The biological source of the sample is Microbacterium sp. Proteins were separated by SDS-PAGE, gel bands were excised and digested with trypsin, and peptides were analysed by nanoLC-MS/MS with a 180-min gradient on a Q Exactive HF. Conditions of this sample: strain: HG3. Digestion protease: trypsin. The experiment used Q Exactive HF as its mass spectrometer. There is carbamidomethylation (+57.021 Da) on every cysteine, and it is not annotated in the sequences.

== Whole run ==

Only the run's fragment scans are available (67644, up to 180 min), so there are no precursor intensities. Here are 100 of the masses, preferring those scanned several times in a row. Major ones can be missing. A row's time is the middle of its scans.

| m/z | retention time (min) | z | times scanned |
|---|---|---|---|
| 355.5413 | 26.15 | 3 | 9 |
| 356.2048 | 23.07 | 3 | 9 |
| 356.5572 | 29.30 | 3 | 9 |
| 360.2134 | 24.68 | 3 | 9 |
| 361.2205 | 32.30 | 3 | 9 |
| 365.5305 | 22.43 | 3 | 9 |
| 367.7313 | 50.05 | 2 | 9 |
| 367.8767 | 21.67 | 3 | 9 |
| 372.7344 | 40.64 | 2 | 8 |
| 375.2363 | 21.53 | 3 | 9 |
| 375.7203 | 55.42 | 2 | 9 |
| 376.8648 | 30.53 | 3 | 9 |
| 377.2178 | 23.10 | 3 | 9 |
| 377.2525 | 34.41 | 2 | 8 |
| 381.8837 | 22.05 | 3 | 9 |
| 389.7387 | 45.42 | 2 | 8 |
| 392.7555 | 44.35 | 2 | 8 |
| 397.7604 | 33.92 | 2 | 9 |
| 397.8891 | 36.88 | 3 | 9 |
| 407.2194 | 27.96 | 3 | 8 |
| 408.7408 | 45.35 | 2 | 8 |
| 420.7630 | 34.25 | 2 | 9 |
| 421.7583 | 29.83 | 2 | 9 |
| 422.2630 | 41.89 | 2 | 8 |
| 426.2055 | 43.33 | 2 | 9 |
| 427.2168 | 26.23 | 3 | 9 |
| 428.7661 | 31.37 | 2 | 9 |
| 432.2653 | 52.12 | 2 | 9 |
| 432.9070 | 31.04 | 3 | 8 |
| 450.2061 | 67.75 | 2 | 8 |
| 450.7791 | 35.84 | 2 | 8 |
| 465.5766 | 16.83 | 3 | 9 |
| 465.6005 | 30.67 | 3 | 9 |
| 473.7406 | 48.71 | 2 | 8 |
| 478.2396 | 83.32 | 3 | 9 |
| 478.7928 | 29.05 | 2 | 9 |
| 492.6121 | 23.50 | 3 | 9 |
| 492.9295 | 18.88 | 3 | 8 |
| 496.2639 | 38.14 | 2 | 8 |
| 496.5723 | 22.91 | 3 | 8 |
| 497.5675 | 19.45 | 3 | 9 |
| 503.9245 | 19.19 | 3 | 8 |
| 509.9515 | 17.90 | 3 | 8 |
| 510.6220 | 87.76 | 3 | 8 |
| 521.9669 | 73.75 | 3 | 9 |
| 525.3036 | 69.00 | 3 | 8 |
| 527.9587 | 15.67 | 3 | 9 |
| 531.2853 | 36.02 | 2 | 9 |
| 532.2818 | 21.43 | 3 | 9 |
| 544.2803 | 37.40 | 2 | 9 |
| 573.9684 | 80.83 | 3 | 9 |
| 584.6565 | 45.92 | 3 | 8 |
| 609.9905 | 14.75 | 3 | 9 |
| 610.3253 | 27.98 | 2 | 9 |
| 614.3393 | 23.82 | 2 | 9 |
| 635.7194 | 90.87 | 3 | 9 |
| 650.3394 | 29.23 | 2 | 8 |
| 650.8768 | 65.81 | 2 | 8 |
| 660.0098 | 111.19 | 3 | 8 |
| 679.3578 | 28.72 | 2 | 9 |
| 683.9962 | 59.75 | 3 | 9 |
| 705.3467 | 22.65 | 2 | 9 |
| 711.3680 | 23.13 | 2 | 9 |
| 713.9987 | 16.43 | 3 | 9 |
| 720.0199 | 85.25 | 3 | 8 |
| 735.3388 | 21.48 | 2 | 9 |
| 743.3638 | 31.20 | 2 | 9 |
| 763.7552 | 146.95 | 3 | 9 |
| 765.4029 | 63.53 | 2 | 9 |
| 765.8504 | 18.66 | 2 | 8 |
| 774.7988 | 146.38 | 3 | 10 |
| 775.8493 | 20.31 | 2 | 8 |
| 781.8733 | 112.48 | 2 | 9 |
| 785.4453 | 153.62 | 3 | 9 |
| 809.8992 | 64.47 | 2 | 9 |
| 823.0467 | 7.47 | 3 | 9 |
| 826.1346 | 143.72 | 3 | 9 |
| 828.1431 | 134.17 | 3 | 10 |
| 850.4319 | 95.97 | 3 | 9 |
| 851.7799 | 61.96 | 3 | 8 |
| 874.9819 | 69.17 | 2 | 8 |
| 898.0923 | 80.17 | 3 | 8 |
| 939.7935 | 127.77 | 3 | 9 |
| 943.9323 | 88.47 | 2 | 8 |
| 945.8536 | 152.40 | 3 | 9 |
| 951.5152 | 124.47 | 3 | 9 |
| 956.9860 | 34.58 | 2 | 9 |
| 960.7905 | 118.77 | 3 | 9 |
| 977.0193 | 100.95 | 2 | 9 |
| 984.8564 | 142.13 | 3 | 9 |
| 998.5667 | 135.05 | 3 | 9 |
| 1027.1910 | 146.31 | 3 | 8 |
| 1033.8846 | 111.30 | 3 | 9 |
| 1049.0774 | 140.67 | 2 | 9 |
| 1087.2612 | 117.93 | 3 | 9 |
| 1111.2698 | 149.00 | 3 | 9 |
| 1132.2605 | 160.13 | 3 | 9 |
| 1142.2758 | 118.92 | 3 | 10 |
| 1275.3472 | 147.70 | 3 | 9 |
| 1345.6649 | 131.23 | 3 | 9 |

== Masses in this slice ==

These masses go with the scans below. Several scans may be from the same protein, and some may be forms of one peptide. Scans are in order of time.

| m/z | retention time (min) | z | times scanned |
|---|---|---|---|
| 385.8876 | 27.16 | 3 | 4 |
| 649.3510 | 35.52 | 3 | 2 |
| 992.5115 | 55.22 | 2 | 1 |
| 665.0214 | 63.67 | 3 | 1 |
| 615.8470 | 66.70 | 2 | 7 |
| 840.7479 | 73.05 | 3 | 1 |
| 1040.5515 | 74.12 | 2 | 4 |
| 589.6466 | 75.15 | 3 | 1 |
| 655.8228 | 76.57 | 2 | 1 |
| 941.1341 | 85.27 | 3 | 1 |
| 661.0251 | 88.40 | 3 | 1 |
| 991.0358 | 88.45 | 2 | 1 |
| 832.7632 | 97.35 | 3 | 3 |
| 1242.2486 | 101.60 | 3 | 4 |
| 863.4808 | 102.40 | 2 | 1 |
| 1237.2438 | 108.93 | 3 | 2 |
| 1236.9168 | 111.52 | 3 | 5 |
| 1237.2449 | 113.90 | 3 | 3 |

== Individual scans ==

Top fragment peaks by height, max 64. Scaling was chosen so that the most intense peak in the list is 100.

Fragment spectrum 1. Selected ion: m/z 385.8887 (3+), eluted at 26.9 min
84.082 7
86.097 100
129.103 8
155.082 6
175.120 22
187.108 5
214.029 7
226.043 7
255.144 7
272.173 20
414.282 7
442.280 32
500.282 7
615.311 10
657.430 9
Top hit: RITAVDDLPR, high
Peak assignments: imm L/I at 86.097, y(1) at 175.120, y(2)-NH3 at 255.144, y(2) at 272.173, a(4) at 414.282, b(4) at 442.280, y(4) at 500.282, y(5) at 615.311

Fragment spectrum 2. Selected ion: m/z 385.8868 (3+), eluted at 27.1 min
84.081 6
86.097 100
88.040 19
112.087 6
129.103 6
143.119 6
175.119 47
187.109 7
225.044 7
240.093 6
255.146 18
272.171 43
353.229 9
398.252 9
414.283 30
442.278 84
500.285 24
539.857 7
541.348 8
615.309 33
The same precursor as scan 1 and at about the same time. Shared peaks include scan 1's b(4), y(1), y(2), y(4) and y(5).
Top hit: RITAVDDLPR, high
Peak assignments: imm L/I at 86.097, imm D at 88.040, imm R-NH3 at 112.087, y(1) at 175.119, y(2)-NH3 at 255.146, y(2) at 272.171, b(3)-H2O at 353.229, a(4) at 414.283, b(4) at 442.278, y(4) at 500.285, b(5) at 541.348, y(5) at 615.309

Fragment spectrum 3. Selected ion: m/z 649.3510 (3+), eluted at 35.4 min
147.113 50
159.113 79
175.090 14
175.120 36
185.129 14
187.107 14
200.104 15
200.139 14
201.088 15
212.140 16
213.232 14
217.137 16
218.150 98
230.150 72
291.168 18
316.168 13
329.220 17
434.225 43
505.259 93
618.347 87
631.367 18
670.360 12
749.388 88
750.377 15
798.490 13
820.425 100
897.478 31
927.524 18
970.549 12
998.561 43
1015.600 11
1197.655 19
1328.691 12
Top hit: TKVLRAEEAQAMIASEAK, high
Peak assignments: y(1) at 147.113, int IA at 185.129, int AQ at 200.104, y(2)-H2O at 200.139, int AE at 201.088, b(2)-H2O at 212.140, y(2) at 218.150, b(2) at 230.150, int AMI at 316.168, b(3) at 329.220, y(4) at 434.225, y(5) at 505.259, y(6) at 618.347, y(7) at 749.388, b(7) at 798.490, y(8) at 820.425, b(8) at 927.524, b(9) at 998.561, b(11) at 1197.655, b(12) at 1328.691

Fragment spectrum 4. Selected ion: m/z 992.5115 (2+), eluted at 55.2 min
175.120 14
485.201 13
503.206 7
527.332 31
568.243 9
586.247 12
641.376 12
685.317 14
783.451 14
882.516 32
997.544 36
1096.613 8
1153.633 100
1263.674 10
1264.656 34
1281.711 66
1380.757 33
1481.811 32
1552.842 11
Top hit: SDAGTATVQGVDVAANPVGVR, high
Peak assignments: y(1) at 175.120, b(6)-H2O at 485.201, b(6) at 503.206, y(5) at 527.332, b(7)-H2O at 586.247, y(6) at 641.376, b(8)-H2O at 685.317, y(8) at 783.451, y(9) at 882.516, y(10) at 997.544, y(11) at 1096.613, y(12) at 1153.633, y(13)-H2O at 1263.674, y(13)-NH3 at 1264.656, y(14) at 1380.757, y(15) at 1481.811, y(16) at 1552.842

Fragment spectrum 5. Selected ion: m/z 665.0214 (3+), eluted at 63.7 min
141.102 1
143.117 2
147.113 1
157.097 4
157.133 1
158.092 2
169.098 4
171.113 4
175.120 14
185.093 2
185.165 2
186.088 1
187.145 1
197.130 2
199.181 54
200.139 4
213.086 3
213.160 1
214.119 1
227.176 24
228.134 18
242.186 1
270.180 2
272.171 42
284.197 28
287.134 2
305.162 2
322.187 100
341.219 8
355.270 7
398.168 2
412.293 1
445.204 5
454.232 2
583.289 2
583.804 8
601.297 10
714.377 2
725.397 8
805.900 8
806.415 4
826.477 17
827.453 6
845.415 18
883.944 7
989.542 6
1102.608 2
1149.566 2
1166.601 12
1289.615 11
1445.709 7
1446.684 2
Top hit: LLGVGGSKDPLEAYRDFR, fairly high
Peak assignments: int LG-CO at 143.117, int GV at 157.097, y(1)-NH3 at 158.092, int LG at 171.113, y(1) at 175.120, int DP-CO at 185.093, a(2) at 199.181, int DP at 213.086, int GVG at 214.119, b(2) at 227.176, int LGV at 270.180, b(3) at 284.197, y(2)-NH3 at 305.162, y(2) at 322.187, y(9)²⁺ at 583.804, y(14)²⁺ at 805.900, b(9) at 827.453, y(16)²⁺ at 883.944, y(9)-NH3 at 1149.566, y(9) at 1166.601

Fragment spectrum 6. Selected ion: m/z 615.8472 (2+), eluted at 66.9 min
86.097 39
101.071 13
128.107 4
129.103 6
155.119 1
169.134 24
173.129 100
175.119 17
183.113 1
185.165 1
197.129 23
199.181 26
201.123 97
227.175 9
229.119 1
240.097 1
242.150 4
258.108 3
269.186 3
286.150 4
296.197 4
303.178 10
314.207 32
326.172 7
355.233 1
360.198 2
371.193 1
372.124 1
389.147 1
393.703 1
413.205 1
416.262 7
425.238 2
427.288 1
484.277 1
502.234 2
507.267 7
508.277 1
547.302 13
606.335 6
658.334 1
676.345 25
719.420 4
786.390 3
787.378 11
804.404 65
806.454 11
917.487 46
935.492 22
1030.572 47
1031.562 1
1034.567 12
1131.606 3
Top hit: VPVESLVFGQR, high
Peak assignments: imm L/I at 86.097, imm Q at 101.071, a(2) at 169.134, y(1) at 175.119, b(2) at 197.129, y(2)-NH3 at 286.150, b(3) at 296.197, y(2) at 303.178, int PVE at 326.172, y(3) at 360.198, int PVES at 413.205, b(4) at 425.238, y(4) at 507.267, y(5) at 606.335, y(6) at 719.420, y(7) at 806.454, y(8)-H2O at 917.487, y(8) at 935.492, y(9) at 1034.567, y(10) at 1131.606
Probably co-isolated: TVLIQEMIQR (2+), giving b(2) at 201.123, b(3) at 314.207, y(3) at 416.262, b(4) at 427.288, y(4) at 547.302, y(5) at 676.345, y(6) at 804.404, y(8) at 1030.572

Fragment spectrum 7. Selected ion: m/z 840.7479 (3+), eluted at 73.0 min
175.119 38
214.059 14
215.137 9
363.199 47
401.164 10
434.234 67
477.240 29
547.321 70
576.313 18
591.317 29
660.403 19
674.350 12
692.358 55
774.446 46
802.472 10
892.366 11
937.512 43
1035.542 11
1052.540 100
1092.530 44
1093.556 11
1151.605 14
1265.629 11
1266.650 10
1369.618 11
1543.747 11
Top hit: KYEGLTPSTDYNVDYNLLASTR, high
Peak assignments: y(1) at 175.119, int LT at 215.137, y(3) at 363.199, int PSTD at 401.164, y(4) at 434.234, y(5) at 547.321, y(10)²⁺ at 576.313, b(5) at 591.317, y(6) at 660.403, b(6)-H2O at 674.350, b(6) at 692.358, y(7) at 774.446, y(8) at 937.512, y(9) at 1052.540, b(10) at 1092.530, y(10) at 1151.605, y(11) at 1265.629, b(12) at 1369.618, y(13) at 1543.747

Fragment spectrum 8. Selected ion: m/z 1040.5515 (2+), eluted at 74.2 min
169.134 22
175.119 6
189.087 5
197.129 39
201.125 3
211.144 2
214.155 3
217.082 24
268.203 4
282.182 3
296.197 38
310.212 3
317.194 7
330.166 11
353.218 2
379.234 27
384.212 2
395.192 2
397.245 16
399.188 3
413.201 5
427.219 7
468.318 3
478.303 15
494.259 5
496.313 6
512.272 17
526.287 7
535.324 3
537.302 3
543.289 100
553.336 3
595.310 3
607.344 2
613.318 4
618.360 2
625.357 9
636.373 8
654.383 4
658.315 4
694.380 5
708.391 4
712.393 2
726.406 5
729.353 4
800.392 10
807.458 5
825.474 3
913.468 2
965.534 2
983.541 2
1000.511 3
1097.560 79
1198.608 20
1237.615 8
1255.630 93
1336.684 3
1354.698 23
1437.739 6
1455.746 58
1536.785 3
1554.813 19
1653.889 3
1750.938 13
Top hit: SEIPVVTVGTPSIAADPEAAR, high
Peak assignments: int PV-CO at 169.134, y(1) at 175.119, a(2) at 189.087, int PV at 197.129, int VT at 201.125, int IP at 211.144, b(2) at 217.082, int PVV at 296.197, int IPV at 310.212, y(3) at 317.194, b(3) at 330.166, int PVVT at 397.245, b(4) at 427.219, int PVVTV at 496.313, b(5) at 526.287, y(5) at 543.289, int PVVTVG at 553.336, b(6)-H2O at 607.344, b(6) at 625.357, y(6) at 658.315, b(7)-H2O at 708.391, b(7) at 726.406, y(7) at 729.353, y(8) at 800.392, b(8)-H2O at 807.458, b(8) at 825.474, y(9) at 913.468, b(10)-H2O at 965.534, b(10) at 983.541, y(10) at 1000.511, y(11) at 1097.560, y(12) at 1198.608, y(13)-H2O at 1237.615, y(13) at 1255.630, y(14)-H2O at 1336.684, y(14) at 1354.698, y(15)-H2O at 1437.739, y(15) at 1455.746, y(16) at 1554.813, y(17) at 1653.889, y(18) at 1750.938

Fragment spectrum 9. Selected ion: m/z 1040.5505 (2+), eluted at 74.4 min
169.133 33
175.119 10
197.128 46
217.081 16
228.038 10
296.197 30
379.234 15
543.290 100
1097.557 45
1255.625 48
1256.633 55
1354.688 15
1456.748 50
The same precursor as scan 8 and at about the same time. Shared peaks include scan 8's b(2), y(1), y(5), y(11), y(13) and y(14).
Top hit: SEIPVVTVGTPSIAADPEAAR, fairly high
Peak assignments: int PV-CO at 169.133, y(1) at 175.119, int PV at 197.128, b(2) at 217.081, int PVV at 296.197, y(5) at 543.290, y(11) at 1097.557, y(13) at 1255.625, y(13)+i at 1256.633, y(14) at 1354.688

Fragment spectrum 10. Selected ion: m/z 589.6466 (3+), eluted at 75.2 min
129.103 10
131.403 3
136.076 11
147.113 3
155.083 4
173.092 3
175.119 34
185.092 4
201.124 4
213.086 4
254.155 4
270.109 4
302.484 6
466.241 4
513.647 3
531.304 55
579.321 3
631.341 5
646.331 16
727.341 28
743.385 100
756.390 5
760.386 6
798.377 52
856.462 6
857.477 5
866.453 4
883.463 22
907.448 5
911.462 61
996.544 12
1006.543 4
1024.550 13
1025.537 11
Top hit: RPGETADALLPDGWLR, fairly high
Peak assignments: int PG at 155.083, int TA at 173.092, y(1) at 175.119, int PD-CO at 185.092, int PD at 213.086, int PDG at 270.109, y(4) at 531.304, y(5) at 646.331, b(7) at 727.341, y(6) at 743.385, b(8) at 798.377, y(7) at 856.462, a(9) at 883.463, b(9) at 911.462, a(10) at 996.544, b(10)-H2O at 1006.543, b(10) at 1024.550

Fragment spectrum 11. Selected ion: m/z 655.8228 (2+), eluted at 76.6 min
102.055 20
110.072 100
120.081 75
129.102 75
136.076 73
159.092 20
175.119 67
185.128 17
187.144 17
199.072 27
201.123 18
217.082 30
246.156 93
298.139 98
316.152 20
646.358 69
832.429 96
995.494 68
Top hit: DTVYWALTDAR, high
Peak assignments: imm Y at 136.076, imm W at 159.092, y(1) at 175.119, int AL at 185.128, b(2)-H2O at 199.072, int TV at 201.123, b(2) at 217.082, y(2) at 246.156, b(3)-H2O at 298.139, b(3) at 316.152, y(6) at 646.358, y(7) at 832.429, y(8) at 995.494

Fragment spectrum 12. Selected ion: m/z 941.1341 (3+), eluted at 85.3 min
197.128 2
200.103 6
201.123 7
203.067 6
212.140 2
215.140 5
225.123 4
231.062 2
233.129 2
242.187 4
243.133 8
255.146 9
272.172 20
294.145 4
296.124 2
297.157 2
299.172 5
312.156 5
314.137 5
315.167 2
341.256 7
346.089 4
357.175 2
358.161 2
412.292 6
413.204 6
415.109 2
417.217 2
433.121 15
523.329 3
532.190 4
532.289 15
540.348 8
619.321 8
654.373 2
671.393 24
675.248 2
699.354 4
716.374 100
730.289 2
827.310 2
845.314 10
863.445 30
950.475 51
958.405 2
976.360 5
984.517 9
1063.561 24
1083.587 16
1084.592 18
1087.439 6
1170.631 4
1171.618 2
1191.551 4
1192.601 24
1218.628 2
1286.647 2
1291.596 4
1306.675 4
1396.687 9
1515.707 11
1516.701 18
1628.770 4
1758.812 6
Top hit: no reliable match

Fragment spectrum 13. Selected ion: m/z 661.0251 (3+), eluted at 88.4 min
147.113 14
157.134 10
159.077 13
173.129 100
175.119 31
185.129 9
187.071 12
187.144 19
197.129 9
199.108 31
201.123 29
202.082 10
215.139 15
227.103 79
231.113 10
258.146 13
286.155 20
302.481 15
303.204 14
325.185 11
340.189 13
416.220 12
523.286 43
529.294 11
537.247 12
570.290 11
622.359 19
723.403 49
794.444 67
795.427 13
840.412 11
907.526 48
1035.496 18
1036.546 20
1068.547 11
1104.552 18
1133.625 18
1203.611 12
Top hit: ITSNIFTAPEIATVGYGVK, high
Peak assignments: y(1) at 147.113, a(2) at 187.144, b(2)-H2O at 197.129, b(2) at 215.139, int TVG at 258.146, y(3) at 303.204, int PEI at 340.189, b(4) at 416.220, y(5) at 523.286, b(5) at 529.294, y(6) at 622.359, y(7) at 723.403, y(8) at 794.444, y(9) at 907.526, y(11) at 1133.625

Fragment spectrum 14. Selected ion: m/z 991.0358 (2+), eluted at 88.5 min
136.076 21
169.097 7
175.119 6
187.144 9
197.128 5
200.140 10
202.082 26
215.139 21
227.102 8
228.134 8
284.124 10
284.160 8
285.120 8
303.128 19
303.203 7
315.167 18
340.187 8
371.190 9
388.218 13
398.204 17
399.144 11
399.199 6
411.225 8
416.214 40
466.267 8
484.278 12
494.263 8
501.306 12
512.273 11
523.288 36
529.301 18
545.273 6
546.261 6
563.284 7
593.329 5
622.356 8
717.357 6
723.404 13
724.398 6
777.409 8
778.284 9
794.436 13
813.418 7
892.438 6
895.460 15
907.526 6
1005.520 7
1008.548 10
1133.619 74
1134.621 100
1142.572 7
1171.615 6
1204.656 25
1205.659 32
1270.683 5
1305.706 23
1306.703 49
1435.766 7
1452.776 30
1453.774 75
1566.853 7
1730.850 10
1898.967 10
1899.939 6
The same neutral mass as scan 13, at another charge and at about the same time. Recurring here: scan 13's b(5), y(3), y(5), y(6), y(7), y(8), y(9) and y(11).
Top hit: ITSNIFTAPEIATVGYGVK, high
Peak assignments: imm Y at 136.076, int AP at 169.097, a(2) at 187.144, b(2)-H2O at 197.128, int NI-CO at 200.140, int SN at 202.082, b(2) at 215.139, int PE at 227.102, int NI at 228.134, b(3)-H2O at 284.160, int TSN-H2O at 285.120, int TSN at 303.128, y(3) at 303.203, int SNI at 315.167, int PEI at 340.187, a(4) at 388.218, b(4)-H2O at 398.204, int APEI at 411.225, b(4) at 416.214, y(4) at 466.267, a(5) at 501.306, b(5)-NH3 at 512.273, y(5) at 523.288, b(5) at 529.301, y(6) at 622.356, y(7) at 723.404, b(7) at 777.409, y(8) at 794.436, y(9) at 907.526, y(11) at 1133.619, y(11)+i at 1134.621, y(12) at 1204.656, y(12)+i at 1205.659, y(13) at 1305.706, y(14) at 1452.776

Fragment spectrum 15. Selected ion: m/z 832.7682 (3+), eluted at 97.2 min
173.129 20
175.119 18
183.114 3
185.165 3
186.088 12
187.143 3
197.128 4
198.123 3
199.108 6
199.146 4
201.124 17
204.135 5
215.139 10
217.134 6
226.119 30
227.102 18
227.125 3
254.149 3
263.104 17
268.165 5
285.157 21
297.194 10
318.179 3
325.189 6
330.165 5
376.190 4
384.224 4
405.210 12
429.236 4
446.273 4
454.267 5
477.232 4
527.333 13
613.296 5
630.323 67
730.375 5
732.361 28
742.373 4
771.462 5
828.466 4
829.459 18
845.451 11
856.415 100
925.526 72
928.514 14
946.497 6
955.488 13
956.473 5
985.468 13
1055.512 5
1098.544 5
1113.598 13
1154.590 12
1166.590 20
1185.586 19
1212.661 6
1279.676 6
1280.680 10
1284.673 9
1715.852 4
Top hit: FDITGPVVVGQVVSLEPEPQSNGK, high
Peak assignments: int SL-CO at 173.129, int SL-H2O at 183.114, int GQ at 186.088, int IT-CO at 187.143, int PV at 197.128, int PQ-CO at 198.123, int EP-CO at 199.108, int VV at 199.146, int SL at 201.124, y(2) at 204.135, int IT at 215.139, int PQ at 226.119, int EP at 227.102, int GPV at 254.149, b(2) at 263.104, int VGQ at 285.157, y(3) at 318.179, int DIT at 330.165, b(3) at 376.190, int VVGQ at 384.224, y(4) at 405.210, int VSLE at 429.236, b(4) at 477.232, b(6)-H2O at 613.296, y(6) at 630.323, b(7) at 730.375, b(8) at 829.459, y(8) at 856.415, b(9) at 928.514, y(9) at 985.468, y(10) at 1098.544, b(11) at 1113.598, y(23)-NH3²⁺ at 1166.590, y(11) at 1185.586, b(12) at 1212.661
Probably co-isolated: NVKAENALDYVLGYTIGNDVTAR (3+), giving y(1) at 175.119, y(4) at 446.273, y(7) at 732.361, y(8) at 845.451, y(9) at 946.497, b(9) at 955.488, y(12) at 1279.676

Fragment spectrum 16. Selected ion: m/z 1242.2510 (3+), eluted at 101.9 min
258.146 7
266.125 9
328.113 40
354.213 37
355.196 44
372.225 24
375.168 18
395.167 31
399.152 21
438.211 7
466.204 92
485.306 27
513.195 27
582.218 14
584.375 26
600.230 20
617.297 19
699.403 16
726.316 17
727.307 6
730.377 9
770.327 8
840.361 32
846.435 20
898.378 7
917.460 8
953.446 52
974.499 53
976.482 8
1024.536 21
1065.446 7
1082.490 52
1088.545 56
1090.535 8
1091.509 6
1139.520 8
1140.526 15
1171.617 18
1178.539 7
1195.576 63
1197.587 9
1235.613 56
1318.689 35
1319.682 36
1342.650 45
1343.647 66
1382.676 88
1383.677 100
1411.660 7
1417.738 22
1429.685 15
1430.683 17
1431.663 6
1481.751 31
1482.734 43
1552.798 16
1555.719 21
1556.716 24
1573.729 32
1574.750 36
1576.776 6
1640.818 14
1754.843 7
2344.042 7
Top hit: AGHEAPYNIELFSGSPDDANSAVFFNGAM(+15.99)DVLQPK, high
Peak assignments: int SAV at 258.146, b(3) at 266.125, int PDD at 328.113, y(3)-H2O at 354.213, y(3)-NH3 at 355.196, y(3) at 372.225, int PYN at 375.168, b(4) at 395.167, int PDDA at 399.152, a(5) at 438.211, b(5) at 466.204, y(4) at 485.306, int PDDAN at 513.195, y(5) at 584.375, int PDDANS at 600.230, int PYNIE at 617.297, y(6) at 699.403, b(7) at 726.316, int PYNIEL at 730.377, b(8) at 840.361, y(7) at 846.435, y(8) at 917.460, b(9) at 953.446, y(9) at 974.499, y(10)-CH4SO at 1024.536, b(10)-NH3 at 1065.446, b(10) at 1082.490, y(10) at 1088.545, y(22)-H2O²⁺ at 1139.520, y(11)-CH4SO at 1171.617, b(11)-NH3 at 1178.539, b(11) at 1195.576, y(11) at 1235.613, b(12) at 1342.650, b(12)+i at 1343.647, y(12) at 1382.676, y(12)+i at 1383.677, b(13)-H2O at 1411.660, b(13) at 1429.685, b(13)+i at 1430.683, b(28)-NH3²⁺ at 1431.663, y(13) at 1481.751, y(14) at 1552.798, b(15)-H2O at 1555.719, b(15)-NH3 at 1556.716, b(15) at 1573.729

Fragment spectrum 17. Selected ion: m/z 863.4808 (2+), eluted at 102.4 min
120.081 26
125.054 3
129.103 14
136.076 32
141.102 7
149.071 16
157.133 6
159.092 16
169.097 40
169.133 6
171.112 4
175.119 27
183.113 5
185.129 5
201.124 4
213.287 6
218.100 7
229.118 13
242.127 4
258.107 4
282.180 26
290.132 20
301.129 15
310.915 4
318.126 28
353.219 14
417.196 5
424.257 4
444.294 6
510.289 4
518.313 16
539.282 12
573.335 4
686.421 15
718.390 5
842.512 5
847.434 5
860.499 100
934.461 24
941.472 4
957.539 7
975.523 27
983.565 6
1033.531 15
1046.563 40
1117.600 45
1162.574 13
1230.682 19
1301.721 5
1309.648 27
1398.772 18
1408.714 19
Top hit: LDVPALAADPVSAAFIR, high
Peak assignments: imm F at 120.081, int PA-CO at 141.102, int AL-CO at 157.133, int PA at 169.097, y(1) at 175.119, int AL at 185.129, a(2) at 201.124, b(2) at 229.118, int AAD at 258.107, int PAL at 282.180, int PALA at 353.219, int PALAA at 424.257, int PALAAD at 539.282, y(8) at 860.499, y(9) at 975.523, y(10) at 1046.563, y(11) at 1117.600, y(12) at 1230.682, y(13) at 1301.721, y(14) at 1398.772
Probably co-isolated: WMVFEVSEAEPFVR (2+), giving b(2) at 318.126, b(3) at 417.196, y(6) at 718.390, y(7) at 847.434, y(8) at 934.461, y(9) at 1033.531, y(10) at 1162.574, y(11) at 1309.648, y(12) at 1408.714

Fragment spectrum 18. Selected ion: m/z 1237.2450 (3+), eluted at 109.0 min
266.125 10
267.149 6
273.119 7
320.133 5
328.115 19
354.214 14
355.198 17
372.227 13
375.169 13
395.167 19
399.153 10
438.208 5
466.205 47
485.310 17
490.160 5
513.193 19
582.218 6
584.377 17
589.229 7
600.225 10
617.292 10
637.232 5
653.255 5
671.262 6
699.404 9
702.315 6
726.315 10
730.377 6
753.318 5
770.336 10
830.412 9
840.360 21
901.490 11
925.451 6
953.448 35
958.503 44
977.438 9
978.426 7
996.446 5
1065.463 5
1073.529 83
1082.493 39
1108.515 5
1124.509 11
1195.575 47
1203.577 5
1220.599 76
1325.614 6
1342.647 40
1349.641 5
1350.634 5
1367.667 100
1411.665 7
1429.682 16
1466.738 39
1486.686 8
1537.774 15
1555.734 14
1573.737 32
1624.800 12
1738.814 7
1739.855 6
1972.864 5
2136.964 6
Against scan 16, this peptide measures about 15.02 Da lighter. Shared peaks include scan 16's b(11), b(12), b(13), b(15), y(3), y(4), y(5) and y(6). Shifted by that mass: that scan's y(10) to 1073.529, y(11) to 1220.599, y(12) to 1367.667, y(13) to 1466.738, y(14) to 1537.774.
Top hit: AGHEAPYNIELFSGSPDDANSAVFFN(+0.98)GAMDVLQPK, high
Peak assignments: b(3) at 266.125, int ANS at 273.119, int PDD at 328.115, y(3)-H2O at 354.214, y(3)-NH3 at 355.198, y(3) at 372.227, int PYN at 375.169, b(4) at 395.167, int PDDA at 399.153, a(5) at 438.208, b(5) at 466.205, y(4) at 485.310, int PDDAN at 513.193, y(5) at 584.377, int PDDANS at 600.225, int PYNIE at 617.292, y(6) at 699.404, b(7) at 726.315, int PYNIEL at 730.377, b(8) at 840.360, y(8) at 901.490, a(9) at 925.451, b(9) at 953.448, y(9) at 958.503, b(19)-H2O²⁺ at 977.438, b(10)-NH3 at 1065.463, y(10) at 1073.529, b(10) at 1082.493, b(11) at 1195.575, y(11)-NH3 at 1203.577, y(11) at 1220.599, b(12)-NH3 at 1325.614, b(12) at 1342.647, y(12)-H2O at 1349.641, y(12)-NH3 at 1350.634, y(12) at 1367.667, b(13)-H2O at 1411.665, b(13) at 1429.682, y(13) at 1466.738, b(14) at 1486.686, y(14) at 1537.774, b(15)-H2O at 1555.734, b(15) at 1573.737, y(15) at 1624.800

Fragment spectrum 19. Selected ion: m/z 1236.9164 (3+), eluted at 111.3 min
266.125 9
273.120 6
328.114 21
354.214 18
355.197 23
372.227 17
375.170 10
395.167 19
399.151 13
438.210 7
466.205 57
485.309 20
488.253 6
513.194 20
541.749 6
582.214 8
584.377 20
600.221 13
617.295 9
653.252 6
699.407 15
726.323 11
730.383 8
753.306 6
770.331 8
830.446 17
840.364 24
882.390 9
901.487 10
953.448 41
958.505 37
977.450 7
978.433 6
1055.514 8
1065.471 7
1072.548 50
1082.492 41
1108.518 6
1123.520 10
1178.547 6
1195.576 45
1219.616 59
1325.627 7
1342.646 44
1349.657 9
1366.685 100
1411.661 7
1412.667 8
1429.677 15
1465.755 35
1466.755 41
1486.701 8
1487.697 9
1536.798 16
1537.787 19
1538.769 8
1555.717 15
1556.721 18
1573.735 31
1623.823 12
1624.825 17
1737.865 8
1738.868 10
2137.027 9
Relative to scan 18, the neutral mass is about 0.99 Da lighter. The peaks in common include scan 18's b(14), b(15), y(3), y(4), y(5), y(6), y(8) and y(9). Shifted by that mass: that scan's y(10) to 1072.548, y(11) to 1219.616, y(12) to 1366.685, y(13) to 1465.755, y(14) to 1536.798.
Top hit: AGHEAPYNIELFSGSPDDANSAVFFNGAMDVLQPK, high
Peak assignments: b(3) at 266.125, int ANS at 273.120, int PDD at 328.114, y(3)-H2O at 354.214, y(3)-NH3 at 355.197, y(3) at 372.227, int PYN at 375.170, b(4) at 395.167, int PDDA at 399.151, a(5) at 438.210, b(5) at 466.205, y(4) at 485.309, int PYNI at 488.253, int PDDAN at 513.194, b(10)²⁺ at 541.749, y(5) at 584.377, int PYNIE at 617.295, y(6) at 699.407, b(7) at 726.323, int PYNIEL at 730.383, y(7) at 830.446, b(8) at 840.364, y(8) at 901.487, b(9) at 953.448, y(9) at 958.505, y(10)-NH3 at 1055.514, b(10)-NH3 at 1065.471, y(10) at 1072.548, b(10) at 1082.492, b(11)-NH3 at 1178.547, b(11) at 1195.576, y(11) at 1219.616, b(12)-NH3 at 1325.627, b(12) at 1342.646, y(12)-NH3 at 1349.657, y(12) at 1366.685, b(13)-H2O at 1411.661, b(13)-H2O+i at 1412.667, b(13) at 1429.677, y(13) at 1465.755, y(13)+i at 1466.755, b(14) at 1486.701, b(14)+i at 1487.697, y(14) at 1536.798, b(15)-H2O at 1555.717, b(15)-H2O+i at 1556.721, b(15) at 1573.735, y(15) at 1623.823, y(15)+i at 1624.825, y(16) at 1737.865, y(16)+i at 1738.868

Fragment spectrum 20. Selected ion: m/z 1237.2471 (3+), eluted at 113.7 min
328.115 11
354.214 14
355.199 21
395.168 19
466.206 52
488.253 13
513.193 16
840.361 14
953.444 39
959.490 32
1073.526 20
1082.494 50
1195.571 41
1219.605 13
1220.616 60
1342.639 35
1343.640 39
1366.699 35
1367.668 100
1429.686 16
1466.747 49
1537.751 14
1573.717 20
Top hit: AGHEAPYNIELFSGSPDDANSAVFFN(+0.98)GAMDVLQPK, very low; else AGHEAPYNIELFSGSPDDANSAVFFNGAMDVLQ(+0.98)PK, very low
The fragments leave the site open.
Peak assignments (first sequence): int PDD at 328.115, y(3)-H2O at 354.214, y(3)-NH3 at 355.199, b(4) at 395.168, b(5) at 466.206, int PYNI at 488.253, int PDDAN at 513.193, b(8) at 840.361, b(9) at 953.444, y(10) at 1073.526, b(10) at 1082.494, b(11) at 1195.571, y(11) at 1220.616, b(12) at 1342.639, b(12)+i at 1343.640, y(12) at 1367.668, b(13) at 1429.686, y(13) at 1466.747, y(14) at 1537.751, b(15) at 1573.717

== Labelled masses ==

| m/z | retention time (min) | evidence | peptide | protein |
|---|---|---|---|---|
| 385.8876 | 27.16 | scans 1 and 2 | RITAVDDLPR | Long-chain-fatty-acid--CoA ligase (A0ACD4B8N6) |
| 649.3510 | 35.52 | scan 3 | TKVLRAEEAQAMIASEAK | - |
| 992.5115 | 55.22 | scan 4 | SDAGTATVQGVDVAANPVGVR | - |
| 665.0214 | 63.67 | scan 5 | LLGVGGSKDPLEAYRDFR | dcp |
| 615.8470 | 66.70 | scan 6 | VPVESLVFGQR | - |
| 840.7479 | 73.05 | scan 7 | KYEGLTPSTDYNVDYNLLASTR | - |
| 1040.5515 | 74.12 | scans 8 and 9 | SEIPVVTVGTPSIAADPEAAR | - |
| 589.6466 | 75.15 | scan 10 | RPGETADALLPDGWLR | Long-chain-fatty-acid--CoA ligase (A0ACD4B8N6) |
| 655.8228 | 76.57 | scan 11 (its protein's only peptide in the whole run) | DTVYWALTDAR | Helicase XPB/Ssl2 N-terminal domain-containing protein (A0AAD3X5P6) (rests on one peptide) |
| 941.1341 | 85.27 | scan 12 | unknown | - |
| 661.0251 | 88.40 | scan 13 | ITSNIFTAPEIATVGYGVK | - |
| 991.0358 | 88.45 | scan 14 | ITSNIFTAPEIATVGYGVK | - |
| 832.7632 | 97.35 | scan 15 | FDITGPVVVGQVVSLEPEPQSNGK | - |
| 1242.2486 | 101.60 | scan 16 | AGHEAPYNIELFSGSPDDANSAVFFNGAM(+15.99)DVLQPK | - |
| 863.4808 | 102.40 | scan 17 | LDVPALAADPVSAAFIR | - |
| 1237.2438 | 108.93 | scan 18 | AGHEAPYNIELFSGSPDDANSAVFFN(+0.98)GAMDVLQPK | - |
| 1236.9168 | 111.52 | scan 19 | AGHEAPYNIELFSGSPDDANSAVFFNGAMDVLQPK | - |
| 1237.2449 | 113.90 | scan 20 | AGHEAPYNIELFSGSPDDANSAVFFN(+0.98)GAMDVLQPK (only a guess) | - |

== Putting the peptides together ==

- Scans 1, 2 and 10: 2 peptides of Long-chain-fatty-acid--CoA ligase (NMQ05_04965, A0ACD4B8N6, Microbacterium maritypicum). These scans cover residues 428-443 and 538-547 of its 566 residues.